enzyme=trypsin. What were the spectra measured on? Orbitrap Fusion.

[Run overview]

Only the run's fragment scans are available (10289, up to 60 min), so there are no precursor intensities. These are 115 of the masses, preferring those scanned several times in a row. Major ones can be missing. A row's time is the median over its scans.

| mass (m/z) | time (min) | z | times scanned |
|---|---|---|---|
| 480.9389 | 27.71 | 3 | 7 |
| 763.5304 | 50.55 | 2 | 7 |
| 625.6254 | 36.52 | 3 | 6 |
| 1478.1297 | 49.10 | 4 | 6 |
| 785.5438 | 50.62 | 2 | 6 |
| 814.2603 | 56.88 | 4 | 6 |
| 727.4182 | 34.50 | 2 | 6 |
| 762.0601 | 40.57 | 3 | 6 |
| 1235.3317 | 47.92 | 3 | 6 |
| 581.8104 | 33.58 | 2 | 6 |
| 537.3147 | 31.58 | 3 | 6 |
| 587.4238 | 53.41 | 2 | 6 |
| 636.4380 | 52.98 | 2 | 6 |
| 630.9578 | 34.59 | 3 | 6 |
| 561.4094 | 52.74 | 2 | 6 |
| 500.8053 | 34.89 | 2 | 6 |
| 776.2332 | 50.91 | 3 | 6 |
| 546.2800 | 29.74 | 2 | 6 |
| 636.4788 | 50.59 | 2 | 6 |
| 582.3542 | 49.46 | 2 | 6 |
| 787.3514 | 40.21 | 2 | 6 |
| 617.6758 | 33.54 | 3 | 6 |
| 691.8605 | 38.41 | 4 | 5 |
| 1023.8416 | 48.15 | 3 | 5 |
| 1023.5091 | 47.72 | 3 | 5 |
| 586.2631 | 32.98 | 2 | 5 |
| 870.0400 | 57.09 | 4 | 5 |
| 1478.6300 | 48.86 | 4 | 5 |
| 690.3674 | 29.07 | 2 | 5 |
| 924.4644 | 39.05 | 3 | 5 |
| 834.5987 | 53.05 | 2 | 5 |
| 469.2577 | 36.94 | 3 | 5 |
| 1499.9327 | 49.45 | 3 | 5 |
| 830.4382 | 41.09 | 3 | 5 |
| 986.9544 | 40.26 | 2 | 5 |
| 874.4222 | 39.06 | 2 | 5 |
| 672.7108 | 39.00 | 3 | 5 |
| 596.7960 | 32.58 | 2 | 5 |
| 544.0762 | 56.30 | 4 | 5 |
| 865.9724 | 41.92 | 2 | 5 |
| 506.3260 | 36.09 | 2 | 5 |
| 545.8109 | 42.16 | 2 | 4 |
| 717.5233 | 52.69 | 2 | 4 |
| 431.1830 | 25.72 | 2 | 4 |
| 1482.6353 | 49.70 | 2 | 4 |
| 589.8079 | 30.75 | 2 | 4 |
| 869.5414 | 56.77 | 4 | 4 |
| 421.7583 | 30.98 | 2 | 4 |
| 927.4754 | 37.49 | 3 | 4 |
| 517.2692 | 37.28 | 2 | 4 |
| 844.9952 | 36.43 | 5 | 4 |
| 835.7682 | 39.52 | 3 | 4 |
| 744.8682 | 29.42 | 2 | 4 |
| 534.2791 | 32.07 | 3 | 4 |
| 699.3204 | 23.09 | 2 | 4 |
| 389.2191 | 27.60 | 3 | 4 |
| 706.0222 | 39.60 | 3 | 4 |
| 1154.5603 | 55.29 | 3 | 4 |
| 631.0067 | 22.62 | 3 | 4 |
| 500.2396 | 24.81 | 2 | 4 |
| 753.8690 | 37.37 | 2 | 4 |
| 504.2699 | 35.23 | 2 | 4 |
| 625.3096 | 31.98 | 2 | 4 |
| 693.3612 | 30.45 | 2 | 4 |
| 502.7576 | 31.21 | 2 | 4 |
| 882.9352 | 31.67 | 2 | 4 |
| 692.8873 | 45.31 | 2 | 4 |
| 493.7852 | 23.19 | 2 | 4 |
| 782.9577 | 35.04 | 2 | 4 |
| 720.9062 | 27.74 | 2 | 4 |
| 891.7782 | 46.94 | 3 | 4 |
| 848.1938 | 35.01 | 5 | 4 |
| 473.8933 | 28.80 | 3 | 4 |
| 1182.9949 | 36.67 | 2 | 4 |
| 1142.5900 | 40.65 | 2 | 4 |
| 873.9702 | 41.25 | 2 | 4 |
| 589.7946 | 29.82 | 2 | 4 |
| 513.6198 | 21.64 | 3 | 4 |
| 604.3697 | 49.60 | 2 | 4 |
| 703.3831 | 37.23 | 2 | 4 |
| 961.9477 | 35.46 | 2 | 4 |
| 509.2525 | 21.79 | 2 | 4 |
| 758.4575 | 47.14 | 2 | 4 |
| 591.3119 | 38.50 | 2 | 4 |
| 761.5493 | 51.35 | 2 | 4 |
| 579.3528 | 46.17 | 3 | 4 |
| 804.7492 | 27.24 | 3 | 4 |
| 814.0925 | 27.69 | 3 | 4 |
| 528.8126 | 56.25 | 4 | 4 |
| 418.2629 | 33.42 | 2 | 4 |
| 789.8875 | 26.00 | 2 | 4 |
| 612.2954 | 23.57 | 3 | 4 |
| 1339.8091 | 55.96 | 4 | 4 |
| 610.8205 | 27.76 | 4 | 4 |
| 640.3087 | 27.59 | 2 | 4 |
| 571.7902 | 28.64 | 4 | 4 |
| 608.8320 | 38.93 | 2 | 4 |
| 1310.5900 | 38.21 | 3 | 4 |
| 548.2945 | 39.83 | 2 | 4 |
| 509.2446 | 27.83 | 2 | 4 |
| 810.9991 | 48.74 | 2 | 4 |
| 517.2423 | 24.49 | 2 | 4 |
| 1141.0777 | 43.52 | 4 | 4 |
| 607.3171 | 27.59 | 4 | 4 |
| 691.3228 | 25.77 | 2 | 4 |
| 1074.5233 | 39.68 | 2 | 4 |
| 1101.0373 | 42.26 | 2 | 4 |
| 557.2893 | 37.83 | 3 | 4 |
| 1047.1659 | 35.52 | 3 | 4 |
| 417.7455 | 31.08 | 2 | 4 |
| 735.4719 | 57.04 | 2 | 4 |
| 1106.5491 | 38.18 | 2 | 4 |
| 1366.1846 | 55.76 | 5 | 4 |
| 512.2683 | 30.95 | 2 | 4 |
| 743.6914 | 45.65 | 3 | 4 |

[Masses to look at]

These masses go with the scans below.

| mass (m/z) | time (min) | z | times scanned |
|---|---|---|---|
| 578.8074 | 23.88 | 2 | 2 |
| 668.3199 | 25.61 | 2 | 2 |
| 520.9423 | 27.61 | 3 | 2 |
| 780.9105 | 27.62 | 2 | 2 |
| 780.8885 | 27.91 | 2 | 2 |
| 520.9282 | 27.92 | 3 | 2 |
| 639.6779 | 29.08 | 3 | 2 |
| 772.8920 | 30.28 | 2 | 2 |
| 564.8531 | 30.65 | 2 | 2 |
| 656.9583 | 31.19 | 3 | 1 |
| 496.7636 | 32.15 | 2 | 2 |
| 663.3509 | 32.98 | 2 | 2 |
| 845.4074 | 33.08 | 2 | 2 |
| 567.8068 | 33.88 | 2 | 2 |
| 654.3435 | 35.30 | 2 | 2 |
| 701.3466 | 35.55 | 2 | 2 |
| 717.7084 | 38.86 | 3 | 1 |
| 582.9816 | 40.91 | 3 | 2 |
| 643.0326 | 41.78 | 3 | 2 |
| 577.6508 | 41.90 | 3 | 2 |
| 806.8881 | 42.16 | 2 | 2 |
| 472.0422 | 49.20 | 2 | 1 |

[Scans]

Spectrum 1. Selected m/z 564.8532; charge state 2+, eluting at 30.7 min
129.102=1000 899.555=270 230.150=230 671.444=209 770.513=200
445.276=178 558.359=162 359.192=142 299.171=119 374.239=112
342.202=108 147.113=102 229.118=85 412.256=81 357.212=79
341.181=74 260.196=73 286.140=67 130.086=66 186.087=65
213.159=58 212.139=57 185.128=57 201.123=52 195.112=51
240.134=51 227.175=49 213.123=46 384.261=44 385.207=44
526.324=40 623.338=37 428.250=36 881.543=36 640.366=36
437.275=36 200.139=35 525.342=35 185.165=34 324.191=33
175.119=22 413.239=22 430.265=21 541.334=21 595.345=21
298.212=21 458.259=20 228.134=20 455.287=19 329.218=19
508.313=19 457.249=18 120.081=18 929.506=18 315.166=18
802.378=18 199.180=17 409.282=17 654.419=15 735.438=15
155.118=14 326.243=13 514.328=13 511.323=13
Peak labels: 147.113 = y1 +K, 260.196 = y2 +I, 374.239 = y3 +N, 445.276 = y4 +A, 558.359 = y5 +L, 671.444 = y6 +L, 770.513 = y7 +V, 899.555 = y8 +E, 514.328 = y9^2 +K, 230.150 = b2 +TK, 359.192 = b3 +E, 458.259 = b4 +V, 129.102 = y1-H2O, 130.086 = y1-NH3, 357.212 = y3-NH3, 428.250 = y4-NH3, 541.334 = y5-NH3, 654.419 = y6-NH3, 881.543 = y8-H2O, 212.139 = b2-H2O, 213.123 = b2-NH3, 341.181 = b3-H2O, 430.265 = a4, 185.128 = int(LA), 185.165 = int(VL-CO), 186.087 = int(AN), 199.180 = int(LL-CO), 200.139 = int(NI-CO), 201.123 = int(EV-CO), 213.159 = int(VL), 227.175 = int(LL), 228.134 = int(NI), 229.118 = int(EV), 298.212 = int(LLA), 299.171 = int(LAN), 324.191 = int(EVL-H2O), 326.243 = int(VLL), 342.202 = int(EVL), 412.256 = int(LLAN), 455.287 = int(EVLL)
Proposed peptide: TKEVLLANIK (prob. 0.99)

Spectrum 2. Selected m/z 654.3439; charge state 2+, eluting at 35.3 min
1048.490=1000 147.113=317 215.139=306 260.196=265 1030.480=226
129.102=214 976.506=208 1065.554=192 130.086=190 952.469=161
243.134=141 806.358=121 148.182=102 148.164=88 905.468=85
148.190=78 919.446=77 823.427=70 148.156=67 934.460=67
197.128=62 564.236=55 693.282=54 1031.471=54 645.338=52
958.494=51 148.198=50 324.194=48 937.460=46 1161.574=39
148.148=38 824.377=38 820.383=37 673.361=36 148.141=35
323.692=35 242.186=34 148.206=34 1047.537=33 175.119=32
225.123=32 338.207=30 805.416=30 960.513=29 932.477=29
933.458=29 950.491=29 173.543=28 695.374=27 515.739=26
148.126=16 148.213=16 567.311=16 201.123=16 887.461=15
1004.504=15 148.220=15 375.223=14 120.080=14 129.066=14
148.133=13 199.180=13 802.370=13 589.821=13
Peak labels: none made
Proposed peptide: unknown

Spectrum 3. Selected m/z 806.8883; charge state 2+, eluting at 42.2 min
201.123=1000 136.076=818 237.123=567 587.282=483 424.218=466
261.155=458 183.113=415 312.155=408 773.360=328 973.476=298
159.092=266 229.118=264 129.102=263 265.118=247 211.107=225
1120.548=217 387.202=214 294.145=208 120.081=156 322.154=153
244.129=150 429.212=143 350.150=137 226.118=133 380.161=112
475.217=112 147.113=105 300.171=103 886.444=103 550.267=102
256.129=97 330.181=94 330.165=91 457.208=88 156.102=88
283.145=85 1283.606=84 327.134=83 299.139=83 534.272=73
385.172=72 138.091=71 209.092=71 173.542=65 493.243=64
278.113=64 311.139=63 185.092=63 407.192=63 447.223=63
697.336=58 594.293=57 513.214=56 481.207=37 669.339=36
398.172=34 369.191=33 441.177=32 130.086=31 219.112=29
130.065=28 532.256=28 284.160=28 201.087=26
Peak labels: 147.113 = y1 +K, 261.155 = y2 +N, 424.218 = y3 +Y, 587.282 = y4 +Y, 773.360 = y5 +W, 886.444 = y6 +L, 973.476 = y7 +S, 1120.548 = y8 +F, 1283.606 = y9 +Y, 229.118 = b2 +EV, 330.165 = b3 +T, 129.102 = y1-H2O, 130.086 = y1-NH3, 244.129 = y2-NH3, 407.192 = y3-NH3, 211.107 = b2-H2O, 312.155 = b3-H2O, 475.217 = b4-H2O, 201.123 = a2, 237.123 = int(TY-CO), 265.118 = int(TY), 278.113 = int(YN), 283.145 = int(YF-CO), 299.139 = int(YY-CO), 300.171 = int(LW), 311.139 = int(YF), 322.154 = int(WY-CO), 327.134 = int(YY), 350.150 = int(WY), 369.191 = int(SLW-H2O), 380.161 = int(YFS-H2O), 387.202 = int(SLW), 398.172 = int(YFS), 441.177 = int(YYN), 513.214 = int(WYY), 534.272 = int(FSLW), 550.267 = int(SLWY), 120.081 = imm F, 136.076 = imm Y, 159.092 = imm W
Proposed peptide: EVTYFSLWYYNK (prob. 0.99)

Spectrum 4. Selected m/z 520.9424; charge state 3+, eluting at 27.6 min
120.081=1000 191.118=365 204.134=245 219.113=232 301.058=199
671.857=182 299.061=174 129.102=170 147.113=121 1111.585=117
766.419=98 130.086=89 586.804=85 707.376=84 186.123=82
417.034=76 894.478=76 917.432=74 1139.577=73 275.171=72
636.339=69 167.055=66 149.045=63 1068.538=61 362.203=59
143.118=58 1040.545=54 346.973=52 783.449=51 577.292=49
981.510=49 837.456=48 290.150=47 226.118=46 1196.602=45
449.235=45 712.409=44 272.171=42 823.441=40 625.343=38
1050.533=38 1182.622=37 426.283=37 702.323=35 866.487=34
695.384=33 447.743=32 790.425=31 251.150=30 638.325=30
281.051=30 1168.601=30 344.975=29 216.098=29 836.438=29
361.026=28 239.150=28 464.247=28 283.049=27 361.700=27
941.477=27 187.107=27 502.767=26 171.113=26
Peak labels: 147.113 = y1 +K, 204.134 = y2 +G, 275.171 = y3 +A, 362.203 = y4 +S, 449.235 = y5 +S, 577.292 = y7 +GA, 917.432 = y10 +PQD, 586.804 = y12^2 +VR, 636.339 = y13^2 +V, 671.857 = y14^2 +A, 707.376 = y15^2 +A, 219.113 = b2 +FA, 290.150 = b3 +A, 129.102 = y1-H2O, 130.086 = y1-NH3, 186.123 = y2-H2O, 187.107 = y2-NH3, 191.118 = a2, 143.118 = int(AV-CO), 171.113 = int(AV), 216.098 = int(GAS), 226.118 = int(PQ), 426.283 = int(AVVR), 120.081 = imm F
Proposed peptide: FAAVVRPQDGASSAGK (prob. 0.99)

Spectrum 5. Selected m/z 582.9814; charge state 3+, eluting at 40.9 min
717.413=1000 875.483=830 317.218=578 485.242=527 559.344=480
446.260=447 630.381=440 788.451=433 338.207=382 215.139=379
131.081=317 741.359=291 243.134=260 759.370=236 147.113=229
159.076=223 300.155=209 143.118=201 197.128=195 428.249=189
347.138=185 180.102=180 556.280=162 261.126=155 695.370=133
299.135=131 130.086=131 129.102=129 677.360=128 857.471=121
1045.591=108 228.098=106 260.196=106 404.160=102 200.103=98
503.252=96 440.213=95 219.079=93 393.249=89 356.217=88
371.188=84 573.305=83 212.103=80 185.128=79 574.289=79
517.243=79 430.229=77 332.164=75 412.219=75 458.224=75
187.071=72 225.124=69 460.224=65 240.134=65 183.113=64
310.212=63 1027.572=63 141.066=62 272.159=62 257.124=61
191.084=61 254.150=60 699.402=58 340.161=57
Peak labels: 147.113 = y1 +K, 260.196 = y2 +L, 317.218 = y3 +G, 446.260 = y4 +E, 559.344 = y5 +L, 630.381 = y6 +A, 717.413 = y7 +S, 788.451 = y8 +A, 875.483 = y9 +S, 1045.591 = y11 +GL, 243.134 = b2 +EL, 356.217 = b3 +L, 503.252 = b4 +M(ox), 574.289 = b5 +A, 759.370 = b7 +QG, 129.102 = y1-H2O, 130.086 = y1-NH3, 428.249 = y4-H2O, 699.402 = y7-H2O, 857.471 = y9-H2O, 1027.572 = y11-H2O, 225.124 = b2-H2O, 338.207 = b3-H2O, 485.242 = b4-H2O, 556.280 = b5-H2O, 695.370 = b7-CH4SO, 741.359 = b7-H2O, 215.139 = a2, 131.081 = int(SA-CO), 141.066 = int(SA-H2O), 159.076 = int(SA), 185.128 = int(AL), 187.071 = int(EG), 191.084 = int(M(ox)A-CO), 200.103 = int(AQ), 219.079 = int(M(ox)A), 254.150 = int(LSA-H2O), 257.124 = int(AQG), 261.126 = int(LM(ox)), 272.159 = int(LSA), 300.155 = int(LEG), 332.164 = int(LM(ox)A), 347.138 = int(M(ox)AQ), 404.160 = int(M(ox)AQG), 460.224 = int(LM(ox)AQ)
Proposed peptide: ELLM(ox)AQGLSASALEGLK (prob. 0.99)

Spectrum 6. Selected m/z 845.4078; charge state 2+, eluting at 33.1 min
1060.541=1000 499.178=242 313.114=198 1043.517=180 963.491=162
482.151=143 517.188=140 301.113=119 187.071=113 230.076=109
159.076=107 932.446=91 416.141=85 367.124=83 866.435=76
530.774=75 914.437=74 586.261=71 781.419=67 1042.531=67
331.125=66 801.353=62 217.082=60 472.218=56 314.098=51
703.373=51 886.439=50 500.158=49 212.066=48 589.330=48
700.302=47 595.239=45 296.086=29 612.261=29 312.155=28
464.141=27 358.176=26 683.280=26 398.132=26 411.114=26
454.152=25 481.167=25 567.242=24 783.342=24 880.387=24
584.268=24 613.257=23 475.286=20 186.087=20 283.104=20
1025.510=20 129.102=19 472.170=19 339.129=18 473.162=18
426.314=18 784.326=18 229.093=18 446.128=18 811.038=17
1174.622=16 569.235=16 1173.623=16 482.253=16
Peak labels: 475.286 = y4, 589.330 = y5 +N, 703.373 = y6 +N, 866.435 = y7 +Y, 963.491 = y8 +P, 482.253 = y8^2, 1060.541 = y9 +P, 530.774 = y9^2, 1173.623 = y10 +I, 187.071 = b2 +DA, 301.113 = b3 +N, 416.141 = b4 +D, 517.188 = b5 +T, 129.102 = y1-H2O, 1042.531 = y9-H2O, 1043.517 = y9-NH3, 283.104 = b3-H2O, 398.132 = b4-H2O, 499.178 = b5-H2O, 500.158 = b5-NH3, 612.261 = b6-H2O, 159.076 = a2, 186.087 = int(AN), 217.082 = int(DT), 229.093 = int(NN), 230.076 = int(ND), 313.114 = int(NDT-H2O), 331.125 = int(NDT), 358.176 = int(PPY), 472.218 = int(PPYN), 586.261 = int(PPYNN), 700.302 = int(PPYNNN), 1174.622 = y10 M+1
Proposed peptide: DANDTIPPYNNNTLK (prob. 0.99)

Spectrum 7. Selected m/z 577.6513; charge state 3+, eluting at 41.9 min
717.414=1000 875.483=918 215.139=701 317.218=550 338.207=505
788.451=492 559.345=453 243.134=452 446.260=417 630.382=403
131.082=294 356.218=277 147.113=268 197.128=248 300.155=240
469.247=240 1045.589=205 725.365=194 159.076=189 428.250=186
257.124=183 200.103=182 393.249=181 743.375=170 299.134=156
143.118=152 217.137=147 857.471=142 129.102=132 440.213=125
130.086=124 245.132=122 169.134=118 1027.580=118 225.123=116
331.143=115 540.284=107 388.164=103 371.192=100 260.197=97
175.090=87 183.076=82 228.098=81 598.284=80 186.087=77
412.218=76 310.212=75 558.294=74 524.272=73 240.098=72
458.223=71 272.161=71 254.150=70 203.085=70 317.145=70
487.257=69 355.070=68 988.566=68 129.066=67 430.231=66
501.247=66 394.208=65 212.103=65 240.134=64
Compared with scan 5, this peptide measures about 15.99 Da lighter. The peaks in common include that scan's y3, y4, y5, y6, y7, y8, y9 and y11. Shifted by that mass: scan 5's b4 to 487.257, b5 to 558.294, b7 to 743.375.
Peak labels: 147.113 = y1 +K, 260.197 = y2 +L, 317.218 = y3 +G, 446.260 = y4 +E, 559.345 = y5 +L, 630.382 = y6 +A, 717.414 = y7 +S, 788.451 = y8 +A, 875.483 = y9 +S, 988.566 = y10 +L, 1045.589 = y11 +G, 243.134 = b2 +EL, 356.218 = b3 +L, 487.257 = b4 +M, 558.294 = b5 +A, 743.375 = b7 +QG, 129.102 = y1-H2O, 130.086 = y1-NH3, 428.250 = y4-H2O, 857.471 = y9-H2O, 1027.580 = y11-H2O, 225.123 = b2-H2O, 338.207 = b3-H2O, 469.247 = b4-H2O, 540.284 = b5-H2O, 725.365 = b7-H2O, 215.139 = a2, 131.082 = int(SA-CO), 159.076 = int(SA), 175.090 = int(MA-CO), 186.087 = int(QG), 200.103 = int(AQ), 203.085 = int(MA), 217.137 = int(LM-CO), 245.132 = int(LM), 254.150 = int(LSA-H2O), 257.124 = int(AQG), 272.161 = int(LSA), 300.155 = int(LEG), 317.145 = int(SASA), 331.143 = int(MAQ), 371.192 = int(ALEG), 388.164 = int(MAQG)
Proposed peptide: ELLMAQGLSASALEGLK (prob. 0.99)

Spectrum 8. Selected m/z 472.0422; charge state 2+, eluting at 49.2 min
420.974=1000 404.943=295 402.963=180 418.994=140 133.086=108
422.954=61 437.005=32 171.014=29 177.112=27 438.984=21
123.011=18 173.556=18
Peak labels: none made
Proposed peptide: not identified

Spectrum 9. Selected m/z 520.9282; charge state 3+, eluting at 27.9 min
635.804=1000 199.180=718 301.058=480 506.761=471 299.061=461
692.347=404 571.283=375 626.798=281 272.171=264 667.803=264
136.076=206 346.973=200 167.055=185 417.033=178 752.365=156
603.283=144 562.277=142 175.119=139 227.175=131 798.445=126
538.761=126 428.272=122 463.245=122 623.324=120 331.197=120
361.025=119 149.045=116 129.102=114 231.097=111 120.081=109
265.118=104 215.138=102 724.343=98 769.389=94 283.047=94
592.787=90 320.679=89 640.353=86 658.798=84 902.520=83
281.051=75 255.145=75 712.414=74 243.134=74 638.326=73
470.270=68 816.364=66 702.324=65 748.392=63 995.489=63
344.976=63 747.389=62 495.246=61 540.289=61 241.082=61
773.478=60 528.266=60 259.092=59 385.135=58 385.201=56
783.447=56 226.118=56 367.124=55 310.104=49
Peak labels: 175.119 = y1 +R, 272.171 = y2 +P, 428.272 = y3 +R, 495.246 = y8^2, 538.761 = y9^2 +S, 603.283 = y10^2 +E, 667.803 = y11^2 +E, 724.343 = y12^2 +L, 227.175 = b2 +LL, 255.145 = y2-NH3, 540.289 = y4-NH3, 640.353 = y5-CH4SO, 816.364 = y6-NH3, 463.245 = y8-CH4SO^2, 506.761 = y9-CH4SO^2, 571.283 = y10-CH4SO^2, 635.804 = y11-CH4SO^2, 658.798 = y11-H2O^2, 692.347 = y12-CH4SO^2, 199.180 = a2
Proposed peptide: LLEESGVEM(ox)ERPR (prob. 0.99)

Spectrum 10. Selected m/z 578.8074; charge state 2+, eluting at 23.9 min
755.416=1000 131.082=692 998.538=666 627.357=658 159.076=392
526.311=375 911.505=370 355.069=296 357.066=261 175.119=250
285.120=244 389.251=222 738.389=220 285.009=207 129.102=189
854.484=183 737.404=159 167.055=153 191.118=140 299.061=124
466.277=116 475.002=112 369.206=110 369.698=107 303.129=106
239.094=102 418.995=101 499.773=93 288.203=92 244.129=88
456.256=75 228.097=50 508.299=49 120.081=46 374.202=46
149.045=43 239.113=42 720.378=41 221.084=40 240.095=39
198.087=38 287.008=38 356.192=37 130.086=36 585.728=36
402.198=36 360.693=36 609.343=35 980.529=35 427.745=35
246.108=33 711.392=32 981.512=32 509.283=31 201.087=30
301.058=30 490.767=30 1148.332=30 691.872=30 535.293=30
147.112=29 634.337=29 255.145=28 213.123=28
Peak labels: 175.119 = y1 +R, 288.203 = y2 +L, 389.251 = y3 +T, 526.311 = y4 +H, 627.357 = y5 +T, 755.416 = y6 +Q, 854.484 = y7 +V, 427.745 = y7^2, 911.505 = y8 +G, 456.256 = y8^2, 998.538 = y9 +S, 499.773 = y9^2, 535.293 = y10^2 +A, 159.076 = b2 +SA, 246.108 = b3 +S, 303.129 = b4 +G, 402.198 = b5 +V, 508.299 = y4-H2O, 509.283 = y4-NH3, 609.343 = y5-H2O, 737.404 = y6-H2O, 738.389 = y6-NH3, 369.206 = y6-H2O^2, 369.698 = y6-NH3^2, 980.529 = y9-H2O, 981.512 = y9-NH3, 490.767 = y9-H2O^2, 228.097 = b3-H2O, 285.120 = b4-H2O, 131.082 = a2, 374.202 = a5, 239.113 = int(TH), 244.129 = int(SGV)
Proposed peptide: SASGVQTHTLR (prob. 0.99)

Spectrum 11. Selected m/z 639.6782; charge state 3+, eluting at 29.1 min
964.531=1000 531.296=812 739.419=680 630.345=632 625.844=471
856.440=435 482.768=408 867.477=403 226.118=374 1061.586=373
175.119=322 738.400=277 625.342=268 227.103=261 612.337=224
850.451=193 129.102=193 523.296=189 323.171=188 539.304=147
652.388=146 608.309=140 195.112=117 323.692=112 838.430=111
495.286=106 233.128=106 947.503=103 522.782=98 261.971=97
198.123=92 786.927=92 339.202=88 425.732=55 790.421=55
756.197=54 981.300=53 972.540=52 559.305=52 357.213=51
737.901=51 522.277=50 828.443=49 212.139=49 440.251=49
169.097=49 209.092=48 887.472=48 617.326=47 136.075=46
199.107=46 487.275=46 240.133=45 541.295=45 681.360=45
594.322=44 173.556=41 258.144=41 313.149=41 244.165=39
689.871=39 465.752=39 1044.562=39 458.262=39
Peak labels: 175.119 = y1 +R, 539.304 = y4 +NLH, 652.388 = y5 +L, 739.419 = y6 +S, 867.477 = y7 +Q, 964.531 = y8 +P, 482.768 = y8^2, 1061.586 = y9 +P, 531.296 = y9^2, 258.144 = b2 +KE, 357.213 = b3 +V, 458.262 = b4 +T, 559.305 = b5 +T, 630.345 = b6 +A, 856.440 = b8 +PE, 522.277 = y4-NH3, 850.451 = y7-NH3, 425.732 = y7-NH3^2, 947.503 = y8-NH3, 1044.562 = y9-NH3, 522.782 = y9-NH3^2, 240.133 = b2-H2O, 339.202 = b3-H2O, 440.251 = b4-H2O, 541.295 = b5-H2O, 612.337 = b6-H2O, 838.430 = b8-H2O, 828.443 = a8, 169.097 = int(AP), 195.112 = int(PP), 198.123 = int(PQ-CO), 199.107 = int(PE-CO), 209.092 = int(PE-H2O), 226.118 = int(PQ), 227.103 = int(PE), 313.149 = int(PQS), 323.171 = int(PPQ)
Proposed peptide: KEVTTAPEPPQSLNLHR (prob. 0.99)

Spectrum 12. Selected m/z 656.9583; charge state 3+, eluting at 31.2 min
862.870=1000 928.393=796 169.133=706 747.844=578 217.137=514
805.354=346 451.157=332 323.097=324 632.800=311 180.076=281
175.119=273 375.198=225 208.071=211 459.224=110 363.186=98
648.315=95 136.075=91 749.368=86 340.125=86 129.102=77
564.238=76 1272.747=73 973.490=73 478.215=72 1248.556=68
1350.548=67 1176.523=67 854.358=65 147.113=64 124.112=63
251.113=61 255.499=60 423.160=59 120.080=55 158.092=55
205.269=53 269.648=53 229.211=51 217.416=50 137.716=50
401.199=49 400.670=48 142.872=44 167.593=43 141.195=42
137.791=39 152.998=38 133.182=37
Peak labels: 175.119 = y1 +R, 375.198 = y3 +AE, 459.224 = y7^2, 632.800 = y10^2 +AFE, 747.844 = y12^2 +TE, 805.354 = y13^2 +D, 862.870 = y14^2 +D, 928.393 = y15^2 +M, 158.092 = y1-NH3, 1176.523 = y9-NH3, 854.358 = y14-NH3^2, 217.137 = a2, 120.080 = imm F
Proposed peptide: IMDDTEAFEREQEAER (prob. 0.99)

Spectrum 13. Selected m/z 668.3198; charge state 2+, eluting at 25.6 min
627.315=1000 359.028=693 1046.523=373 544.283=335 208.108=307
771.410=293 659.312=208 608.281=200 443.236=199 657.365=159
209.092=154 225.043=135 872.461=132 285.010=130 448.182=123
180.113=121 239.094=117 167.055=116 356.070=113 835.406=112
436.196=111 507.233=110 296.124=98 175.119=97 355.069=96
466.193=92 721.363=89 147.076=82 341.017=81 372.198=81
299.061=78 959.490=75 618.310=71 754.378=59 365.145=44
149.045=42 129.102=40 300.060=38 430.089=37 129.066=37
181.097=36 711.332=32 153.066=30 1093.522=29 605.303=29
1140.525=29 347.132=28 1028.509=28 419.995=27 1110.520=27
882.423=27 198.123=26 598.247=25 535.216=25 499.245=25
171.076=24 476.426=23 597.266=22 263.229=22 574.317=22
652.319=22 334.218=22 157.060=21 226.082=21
Peak labels: 175.119 = y1 +R, 436.196 = y4 +GGM(ox), 507.233 = y5 +A, 608.281 = y6 +T, 721.363 = y7 +L, 835.406 = y8 +N, 1110.520 = y11 +SST, 372.198 = y4-CH4SO, 443.236 = y5-CH4SO, 544.283 = y6-CH4SO, 657.365 = y7-CH4SO, 771.410 = y8-CH4SO, 872.461 = y9-CH4SO, 959.490 = y10-CH4SO, 1046.523 = y11-CH4SO, 208.108 = b2-H2O, 209.092 = b2-NH3, 296.124 = b3-NH3, 597.266 = b6-H2O, 598.247 = b6-NH3, 711.332 = b7-NH3, 882.423 = b9-H2O, 198.123 = a2, 659.312 = p-H2O^2
Proposed peptide: QPSSTNLTAGGM(ox)R (prob. 0.99)

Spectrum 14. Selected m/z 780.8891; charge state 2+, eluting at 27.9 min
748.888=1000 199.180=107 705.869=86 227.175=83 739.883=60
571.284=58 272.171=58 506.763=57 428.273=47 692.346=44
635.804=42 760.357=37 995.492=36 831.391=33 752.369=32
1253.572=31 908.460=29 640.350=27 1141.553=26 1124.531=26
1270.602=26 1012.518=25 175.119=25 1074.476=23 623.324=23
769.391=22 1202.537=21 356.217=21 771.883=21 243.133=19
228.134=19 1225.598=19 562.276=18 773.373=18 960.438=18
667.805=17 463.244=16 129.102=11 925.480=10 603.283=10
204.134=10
The same neutral mass as scan 9, in a different charge state and at about the same time. Shared peaks include that scan's b2, y1, y2, y3, y10^2 and y11^2.
Peak labels: 175.119 = y1 +R, 272.171 = y2 +P, 428.273 = y3 +R, 603.283 = y10^2, 667.805 = y11^2 +E, 227.175 = b2 +LL, 356.217 = b3 +E, 640.350 = y5-CH4SO, 769.391 = y6-CH4SO, 925.480 = y8-CH4SO, 1012.518 = y9-CH4SO, 1141.553 = y10-CH4SO, 571.284 = y10-CH4SO^2, 1270.602 = y11-CH4SO, 635.804 = y11-CH4SO^2, 1225.598 = b11-CH4SO, 199.180 = a2, 748.888 = p-CH4SO^2, 771.883 = p-H2O^2
Proposed peptide: LLEESGVEM(ox)ERPR (prob. 0.90)

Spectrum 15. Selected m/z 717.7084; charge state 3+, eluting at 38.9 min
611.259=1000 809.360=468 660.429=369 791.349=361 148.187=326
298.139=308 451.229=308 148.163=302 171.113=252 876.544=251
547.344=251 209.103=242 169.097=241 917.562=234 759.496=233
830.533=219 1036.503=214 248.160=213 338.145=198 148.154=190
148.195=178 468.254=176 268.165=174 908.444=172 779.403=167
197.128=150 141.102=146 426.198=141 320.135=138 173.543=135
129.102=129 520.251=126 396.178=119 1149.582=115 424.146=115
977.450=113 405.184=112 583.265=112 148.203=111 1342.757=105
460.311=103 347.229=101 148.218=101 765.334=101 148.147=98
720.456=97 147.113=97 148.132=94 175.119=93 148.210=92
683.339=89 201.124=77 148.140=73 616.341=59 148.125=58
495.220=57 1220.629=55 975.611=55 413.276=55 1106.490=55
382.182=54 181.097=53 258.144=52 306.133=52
Peak labels: 147.113 = y1 +K, 248.160 = y2 +T, 347.229 = y3 +V, 460.311 = y4 +L, 547.344 = y5 +S, 660.429 = y6 +L, 759.496 = y7 +V, 830.533 = y8 +A, 917.562 = y9 +S, 1342.757 = y13, 209.103 = b2 +HA, 338.145 = b3 +E, 451.229 = b4 +L, 611.259 = b5 +C(cam), 306.133 = b5^2, 809.360 = b7 +PT, 405.184 = b7^2, 977.450 = b9 +PA, 1106.490 = b10 +E, 129.102 = y1-H2O, 320.135 = b3-H2O, 791.349 = b7-H2O, 396.178 = b7-H2O^2, 583.265 = a5, 141.102 = int(PA-CO), 169.097 = int(PA), 171.113 = int(AV), 201.124 = int(LS), 258.144 = int(SAV), 298.139 = int(PAE), 413.276 = int(VLSL), 426.198 = int(PAEQ)
Proposed peptide: HAELC(cam)PTPAEQSAVLSLVTK (prob. 0.99)
Likely interfering peptide: LTALQEYIEAQR, 2+, precursor 717.88. Ions: 175.119 = y1, 616.341 = y5, 779.403 = y6, 908.444 = y7, 1036.503 = y8, 1149.582 = y9, 1220.629 = y10

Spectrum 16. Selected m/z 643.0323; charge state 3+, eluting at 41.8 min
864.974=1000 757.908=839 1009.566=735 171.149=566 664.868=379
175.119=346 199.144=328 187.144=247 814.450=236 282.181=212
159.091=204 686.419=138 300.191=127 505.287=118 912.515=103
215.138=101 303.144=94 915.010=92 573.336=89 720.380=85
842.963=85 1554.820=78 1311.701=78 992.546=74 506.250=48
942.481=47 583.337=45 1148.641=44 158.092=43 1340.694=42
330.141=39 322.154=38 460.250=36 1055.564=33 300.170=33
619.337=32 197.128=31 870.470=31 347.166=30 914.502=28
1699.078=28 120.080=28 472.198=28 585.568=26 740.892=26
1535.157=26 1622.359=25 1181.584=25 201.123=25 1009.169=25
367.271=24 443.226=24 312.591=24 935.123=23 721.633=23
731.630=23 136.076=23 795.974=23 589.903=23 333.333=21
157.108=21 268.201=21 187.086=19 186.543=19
Peak labels: 175.119 = y1 +R, 347.166 = y3 +GD, 460.250 = y4 +L, 573.336 = y5 +L, 686.419 = y6 +L, 912.515 = y8 +PE, 1009.566 = y9 +P, 505.287 = y9^2, 583.337 = y10^2 +R, 664.868 = y11^2 +Y, 757.908 = y12^2 +W, 814.450 = y13^2 +L, 864.974 = y14^2 +T, 914.502 = y15^2 +V, 199.144 = b2 +VV, 300.191 = b3 +T, 157.108 = y1-H2O, 158.092 = y1-NH3, 330.141 = y3-NH3, 443.226 = y4-NH3, 992.546 = y9-NH3, 1148.641 = y10-NH3, 1311.701 = y11-NH3, 282.181 = b3-H2O, 171.149 = a2, 187.144 = int(TL-CO), 197.128 = int(TL-H2O), 201.123 = int(VT), 215.138 = int(TL), 300.170 = int(LW), 506.250 = int(WYR), 619.337 = int(LWYR), 136.076 = imm Y, 159.091 = imm W
Proposed peptide: VVTLWYRPPELLLGDR (prob. 0.99)

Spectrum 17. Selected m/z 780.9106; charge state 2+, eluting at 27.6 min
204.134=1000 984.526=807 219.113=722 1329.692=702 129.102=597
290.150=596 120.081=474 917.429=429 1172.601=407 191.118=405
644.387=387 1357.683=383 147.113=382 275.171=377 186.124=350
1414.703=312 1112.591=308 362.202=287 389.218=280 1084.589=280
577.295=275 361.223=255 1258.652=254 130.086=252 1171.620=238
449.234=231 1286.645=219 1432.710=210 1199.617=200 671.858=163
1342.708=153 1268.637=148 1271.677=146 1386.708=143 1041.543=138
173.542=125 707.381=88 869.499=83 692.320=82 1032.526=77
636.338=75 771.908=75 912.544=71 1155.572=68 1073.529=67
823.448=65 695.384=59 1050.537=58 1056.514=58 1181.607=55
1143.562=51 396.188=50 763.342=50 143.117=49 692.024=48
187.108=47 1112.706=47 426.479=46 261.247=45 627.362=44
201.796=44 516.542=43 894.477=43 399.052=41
Same neutral mass as scan 4, in a different charge state and at about the same time. Shared peaks include that scan's y3, y4, y5, y7, y10, y13^2, y14^2 and y15^2.
Peak labels: 147.113 = y1 +K, 204.134 = y2 +G, 275.171 = y3 +A, 362.202 = y4 +S, 449.234 = y5 +S, 577.295 = y7 +GA, 692.320 = y8 +D, 917.429 = y10 +PQ, 1073.529 = y11 +R, 1172.601 = y12 +V, 1271.677 = y13 +V, 636.338 = y13^2, 1342.708 = y14 +A, 671.858 = y14^2, 707.381 = y15^2 +A, 219.113 = b2 +FA, 290.150 = b3 +A, 389.218 = b4 +V, 644.387 = b6 +VR, 869.499 = b8 +PQ, 984.526 = b9 +D, 1041.543 = b10 +G, 1112.591 = b11 +A, 1199.617 = b12 +S, 1286.645 = b13 +S, 1357.683 = b14 +A, 1414.703 = b15 +G, 129.102 = y1-H2O, 130.086 = y1-NH3, 186.124 = y2-H2O, 187.108 = y2-NH3, 1056.514 = y11-NH3, 1155.572 = y12-NH3, 627.362 = b6-NH3, 1181.607 = b12-H2O, 1268.637 = b13-H2O, 191.118 = a2, 361.223 = a4, 1084.589 = a11, 1171.620 = a12, 1258.652 = a13, 1329.692 = a14, 1386.708 = a15, 771.908 = p-H2O^2, 120.081 = imm F
Proposed peptide: FAAVVRPQDGASSAGK (prob. 0.99)

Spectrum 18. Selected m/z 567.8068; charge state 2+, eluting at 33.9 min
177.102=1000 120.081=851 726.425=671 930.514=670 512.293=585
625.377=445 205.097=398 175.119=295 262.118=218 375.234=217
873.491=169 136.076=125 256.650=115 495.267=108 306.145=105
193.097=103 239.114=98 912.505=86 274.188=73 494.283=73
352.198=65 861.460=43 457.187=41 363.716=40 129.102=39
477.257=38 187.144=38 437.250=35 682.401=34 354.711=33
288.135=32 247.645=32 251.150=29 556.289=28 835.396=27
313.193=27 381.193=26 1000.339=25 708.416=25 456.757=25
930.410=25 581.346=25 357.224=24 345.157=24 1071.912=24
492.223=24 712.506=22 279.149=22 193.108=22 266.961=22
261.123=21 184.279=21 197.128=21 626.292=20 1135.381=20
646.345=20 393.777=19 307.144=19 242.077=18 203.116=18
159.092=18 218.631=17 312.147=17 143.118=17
Peak labels: 175.119 = y1 +R, 274.188 = y2 +V, 375.234 = y3 +T, 512.293 = y4 +H, 625.377 = y5 +I, 313.193 = y5^2, 726.425 = y6 +T, 363.716 = y6^2, 873.491 = y7 +F, 437.250 = y7^2, 930.514 = y8 +G, 205.097 = b2 +GF, 262.118 = b3 +G, 357.224 = y3-H2O, 494.283 = y4-H2O, 495.267 = y4-NH3, 708.416 = y6-H2O, 354.711 = y6-H2O^2, 912.505 = y8-H2O, 456.757 = y8-H2O^2, 492.223 = b5-H2O, 177.102 = a2, 239.114 = int(HT), 251.150 = int(IH), 288.135 = int(GFT-H2O), 306.145 = int(GFT), 352.198 = int(TIH), 120.081 = imm F
Proposed peptide: GFGFTIHTVR (prob. 0.99)

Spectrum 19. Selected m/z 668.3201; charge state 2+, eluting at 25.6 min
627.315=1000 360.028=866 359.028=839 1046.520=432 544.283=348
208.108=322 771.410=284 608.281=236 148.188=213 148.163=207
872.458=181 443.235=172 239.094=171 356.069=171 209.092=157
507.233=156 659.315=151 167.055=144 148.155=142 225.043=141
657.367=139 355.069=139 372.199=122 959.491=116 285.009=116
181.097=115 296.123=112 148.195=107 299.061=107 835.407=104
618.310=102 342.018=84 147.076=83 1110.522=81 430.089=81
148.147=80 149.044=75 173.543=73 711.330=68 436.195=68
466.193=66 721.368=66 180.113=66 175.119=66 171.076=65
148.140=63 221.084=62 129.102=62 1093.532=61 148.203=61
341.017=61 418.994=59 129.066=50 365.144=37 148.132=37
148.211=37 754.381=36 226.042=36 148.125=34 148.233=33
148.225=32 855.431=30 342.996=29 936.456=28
Same precursor as scan 13 and at about the same time. Recurring here: scan 13's y1, y4, y5, y6, y7, y8 and y11.
Peak labels: 175.119 = y1 +R, 436.195 = y4 +GGM(ox), 507.233 = y5 +A, 608.281 = y6 +T, 721.368 = y7 +L, 835.407 = y8 +N, 936.456 = y9 +T, 1110.522 = y11 +SS, 372.199 = y4-CH4SO, 443.235 = y5-CH4SO, 544.283 = y6-CH4SO, 657.367 = y7-CH4SO, 771.410 = y8-CH4SO, 872.458 = y9-CH4SO, 959.491 = y10-CH4SO, 1046.520 = y11-CH4SO, 208.108 = b2-H2O, 209.092 = b2-NH3, 296.123 = b3-NH3, 711.330 = b7-NH3, 659.315 = p-H2O^2
Proposed peptide: QPSSTNLTAGGM(ox)R (prob. 0.99)

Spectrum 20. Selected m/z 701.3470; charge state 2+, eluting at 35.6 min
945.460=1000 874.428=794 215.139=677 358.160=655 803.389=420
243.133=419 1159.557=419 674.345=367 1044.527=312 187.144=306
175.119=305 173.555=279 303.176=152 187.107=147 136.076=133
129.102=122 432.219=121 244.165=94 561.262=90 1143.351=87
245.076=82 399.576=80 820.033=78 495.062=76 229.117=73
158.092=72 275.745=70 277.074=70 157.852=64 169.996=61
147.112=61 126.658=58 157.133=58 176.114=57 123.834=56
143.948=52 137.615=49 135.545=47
Peak labels: 175.119 = y1 +R, 303.176 = y2 +Q, 432.219 = y3 +E, 561.262 = y4 +E, 674.345 = y5 +L, 803.389 = y6 +E, 874.428 = y7 +A, 945.460 = y8 +A, 1044.527 = y9 +V, 1159.557 = y10 +D, 243.133 = b2 +LE, 358.160 = b3 +D, 158.092 = y1-NH3, 215.139 = a2, 245.076 = int(ED)
Proposed peptide: LEDVAAELEEQR (prob. 0.99)

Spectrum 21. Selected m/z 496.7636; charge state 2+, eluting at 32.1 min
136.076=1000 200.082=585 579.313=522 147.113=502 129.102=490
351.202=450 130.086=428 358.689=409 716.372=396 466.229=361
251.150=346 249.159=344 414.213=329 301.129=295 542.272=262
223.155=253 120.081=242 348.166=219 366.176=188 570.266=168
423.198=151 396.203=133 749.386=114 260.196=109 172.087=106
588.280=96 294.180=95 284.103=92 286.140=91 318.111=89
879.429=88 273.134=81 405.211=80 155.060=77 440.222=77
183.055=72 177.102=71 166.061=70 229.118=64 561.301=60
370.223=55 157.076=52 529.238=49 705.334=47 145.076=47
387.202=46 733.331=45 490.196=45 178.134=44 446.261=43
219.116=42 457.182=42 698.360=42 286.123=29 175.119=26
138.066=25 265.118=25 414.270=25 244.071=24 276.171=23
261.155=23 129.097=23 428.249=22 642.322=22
Peak labels: 147.113 = y1 +K, 294.180 = y2 +F, 351.202 = y3 +G, 466.229 = y4 +D, 579.313 = y5 +L, 716.372 = y6 +H, 358.689 = y6^2, 879.429 = y7 +Y, 440.222 = y7^2, 414.213 = b3 +LYH, 642.322 = b5 +LD, 129.102 = y1-H2O, 130.086 = y1-NH3, 276.171 = y2-H2O, 561.301 = y5-H2O, 698.360 = y6-H2O, 396.203 = b3-H2O, 249.159 = a2, 223.155 = int(HL-CO), 229.118 = int(LD), 251.150 = int(HL), 273.134 = int(YH-CO), 286.140 = int(LDG), 301.129 = int(YH), 366.176 = int(HLD), 423.198 = int(HLDG), 529.238 = int(YHLD), 120.081 = imm F, 136.076 = imm Y
Proposed peptide: LYHLDGFK (prob. 0.99)

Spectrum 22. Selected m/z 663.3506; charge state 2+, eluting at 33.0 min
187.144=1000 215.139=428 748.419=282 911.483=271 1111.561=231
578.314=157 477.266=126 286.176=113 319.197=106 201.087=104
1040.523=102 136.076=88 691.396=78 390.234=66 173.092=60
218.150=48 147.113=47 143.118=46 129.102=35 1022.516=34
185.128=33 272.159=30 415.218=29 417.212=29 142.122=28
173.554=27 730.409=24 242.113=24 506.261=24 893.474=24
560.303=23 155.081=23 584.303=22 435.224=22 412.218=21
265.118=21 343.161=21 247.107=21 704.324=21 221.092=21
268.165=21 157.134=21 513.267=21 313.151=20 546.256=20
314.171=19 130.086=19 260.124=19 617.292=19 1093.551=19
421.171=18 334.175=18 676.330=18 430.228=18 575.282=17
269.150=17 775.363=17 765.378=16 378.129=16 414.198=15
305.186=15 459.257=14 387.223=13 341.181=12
Peak labels: 147.113 = y1 +K, 218.150 = y2 +A, 319.197 = y3 +T, 390.234 = y4 +A, 477.266 = y5 +S, 578.314 = y6 +T, 691.396 = y7 +L, 748.419 = y8 +G, 911.483 = y9 +Y, 1040.523 = y10 +E, 1111.561 = y11 +A, 215.139 = b2 +TL, 286.176 = b3 +A, 415.218 = b4 +E, 129.102 = y1-H2O, 130.086 = y1-NH3, 459.257 = y5-H2O, 560.303 = y6-H2O, 730.409 = y8-H2O, 893.474 = y9-H2O, 1022.516 = y10-H2O, 1093.551 = y11-H2O, 268.165 = b3-H2O, 617.292 = b6-H2O, 187.144 = a2, 387.223 = a4, 155.081 = int(AT-H2O), 157.134 = int(LA-CO), 173.092 = int(AT), 185.128 = int(LA), 201.087 = int(AE), 221.092 = int(YG), 242.113 = int(TSA-H2O), 260.124 = int(TSA), 272.159 = int(GLT), 314.171 = int(LAE), 334.175 = int(YGL), 421.171 = int(AEYG), 435.224 = int(YGLT), 136.076 = imm Y
Proposed peptide: TLAEYGLTSATAK (prob. 0.99)

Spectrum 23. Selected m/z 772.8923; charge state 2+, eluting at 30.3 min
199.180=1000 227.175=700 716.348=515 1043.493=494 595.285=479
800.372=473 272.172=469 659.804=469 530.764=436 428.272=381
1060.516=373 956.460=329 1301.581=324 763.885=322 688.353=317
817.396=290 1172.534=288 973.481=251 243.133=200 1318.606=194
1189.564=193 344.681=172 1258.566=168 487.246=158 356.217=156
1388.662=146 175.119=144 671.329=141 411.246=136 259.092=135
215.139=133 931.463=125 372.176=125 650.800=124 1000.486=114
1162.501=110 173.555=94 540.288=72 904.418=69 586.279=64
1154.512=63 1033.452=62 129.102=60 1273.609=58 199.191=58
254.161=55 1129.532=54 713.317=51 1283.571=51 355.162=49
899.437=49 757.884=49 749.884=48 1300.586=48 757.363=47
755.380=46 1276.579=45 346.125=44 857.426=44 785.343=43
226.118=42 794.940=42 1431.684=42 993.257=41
Relative to scan 9, the neutral mass is about 15.99 Da lighter. The peaks in common include that scan's b2, y1, y2 and y3. Shifted by that mass, divided by the ion's charge: scan 9's y8^2 to 487.246, y9^2 to 530.764, y10^2 to 595.285, y11^2 to 659.804, y12^2 to 716.348.
Peak labels: 175.119 = y1 +R, 272.172 = y2 +P, 428.272 = y3 +R, 688.353 = y5 +ME, 817.396 = y6 +E, 973.481 = y8 +GV, 487.246 = y8^2, 1060.516 = y9 +S, 530.764 = y9^2, 1189.564 = y10 +E, 595.285 = y10^2, 1318.606 = y11 +E, 659.804 = y11^2, 1431.684 = y12 +L, 716.348 = y12^2, 227.175 = b2 +LL, 356.217 = b3 +E, 857.426 = b8, 1273.609 = b11 +MER, 254.161 = y2-H2O, 411.246 = y3-NH3, 540.288 = y4-NH3, 671.329 = y5-NH3, 800.372 = y6-NH3, 899.437 = y7-NH3, 956.460 = y8-NH3, 1043.493 = y9-NH3, 1172.534 = y10-NH3, 586.279 = y10-H2O^2, 1300.586 = y11-H2O, 1301.581 = y11-NH3, 650.800 = y11-H2O^2, 199.180 = a2, 763.885 = p-H2O^2, 215.139 = int(LE-CO), 243.133 = int(LE), 259.092 = int(EE), 346.125 = int(EES), 372.176 = int(LEE)
Proposed peptide: LLEESGVEMERPR (prob. 0.99)

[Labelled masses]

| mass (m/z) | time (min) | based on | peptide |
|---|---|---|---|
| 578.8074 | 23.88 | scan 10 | SASGVQTHTLR |
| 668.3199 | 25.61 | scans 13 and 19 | QPSSTNLTAGGM(ox)R |
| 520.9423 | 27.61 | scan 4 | FAAVVRPQDGASSAGK |
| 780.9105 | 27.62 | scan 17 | FAAVVRPQDGASSAGK |
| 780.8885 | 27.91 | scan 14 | LLEESGVEM(ox)ERPR |
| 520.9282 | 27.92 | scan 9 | LLEESGVEM(ox)ERPR |
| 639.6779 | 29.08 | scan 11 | KEVTTAPEPPQSLNLHR |
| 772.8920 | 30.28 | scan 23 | LLEESGVEMERPR |
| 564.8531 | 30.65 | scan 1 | TKEVLLANIK |
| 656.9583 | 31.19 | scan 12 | IMDDTEAFEREQEAER |
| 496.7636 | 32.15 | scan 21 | LYHLDGFK |
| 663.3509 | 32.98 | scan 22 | TLAEYGLTSATAK |
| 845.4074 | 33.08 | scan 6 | DANDTIPPYNNNTLK |
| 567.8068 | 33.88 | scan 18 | GFGFTIHTVR |
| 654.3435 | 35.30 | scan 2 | not assigned |
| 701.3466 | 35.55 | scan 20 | LEDVAAELEEQR |
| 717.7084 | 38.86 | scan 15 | HAELC(cam)PTPAEQSAVLSLVTK |
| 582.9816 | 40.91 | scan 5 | ELLM(ox)AQGLSASALEGLK |
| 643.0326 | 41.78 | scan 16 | VVTLWYRPPELLLGDR |
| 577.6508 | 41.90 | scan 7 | ELLMAQGLSASALEGLK |
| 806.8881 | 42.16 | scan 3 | EVTYFSLWYYNK |
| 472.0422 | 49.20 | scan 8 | not assigned |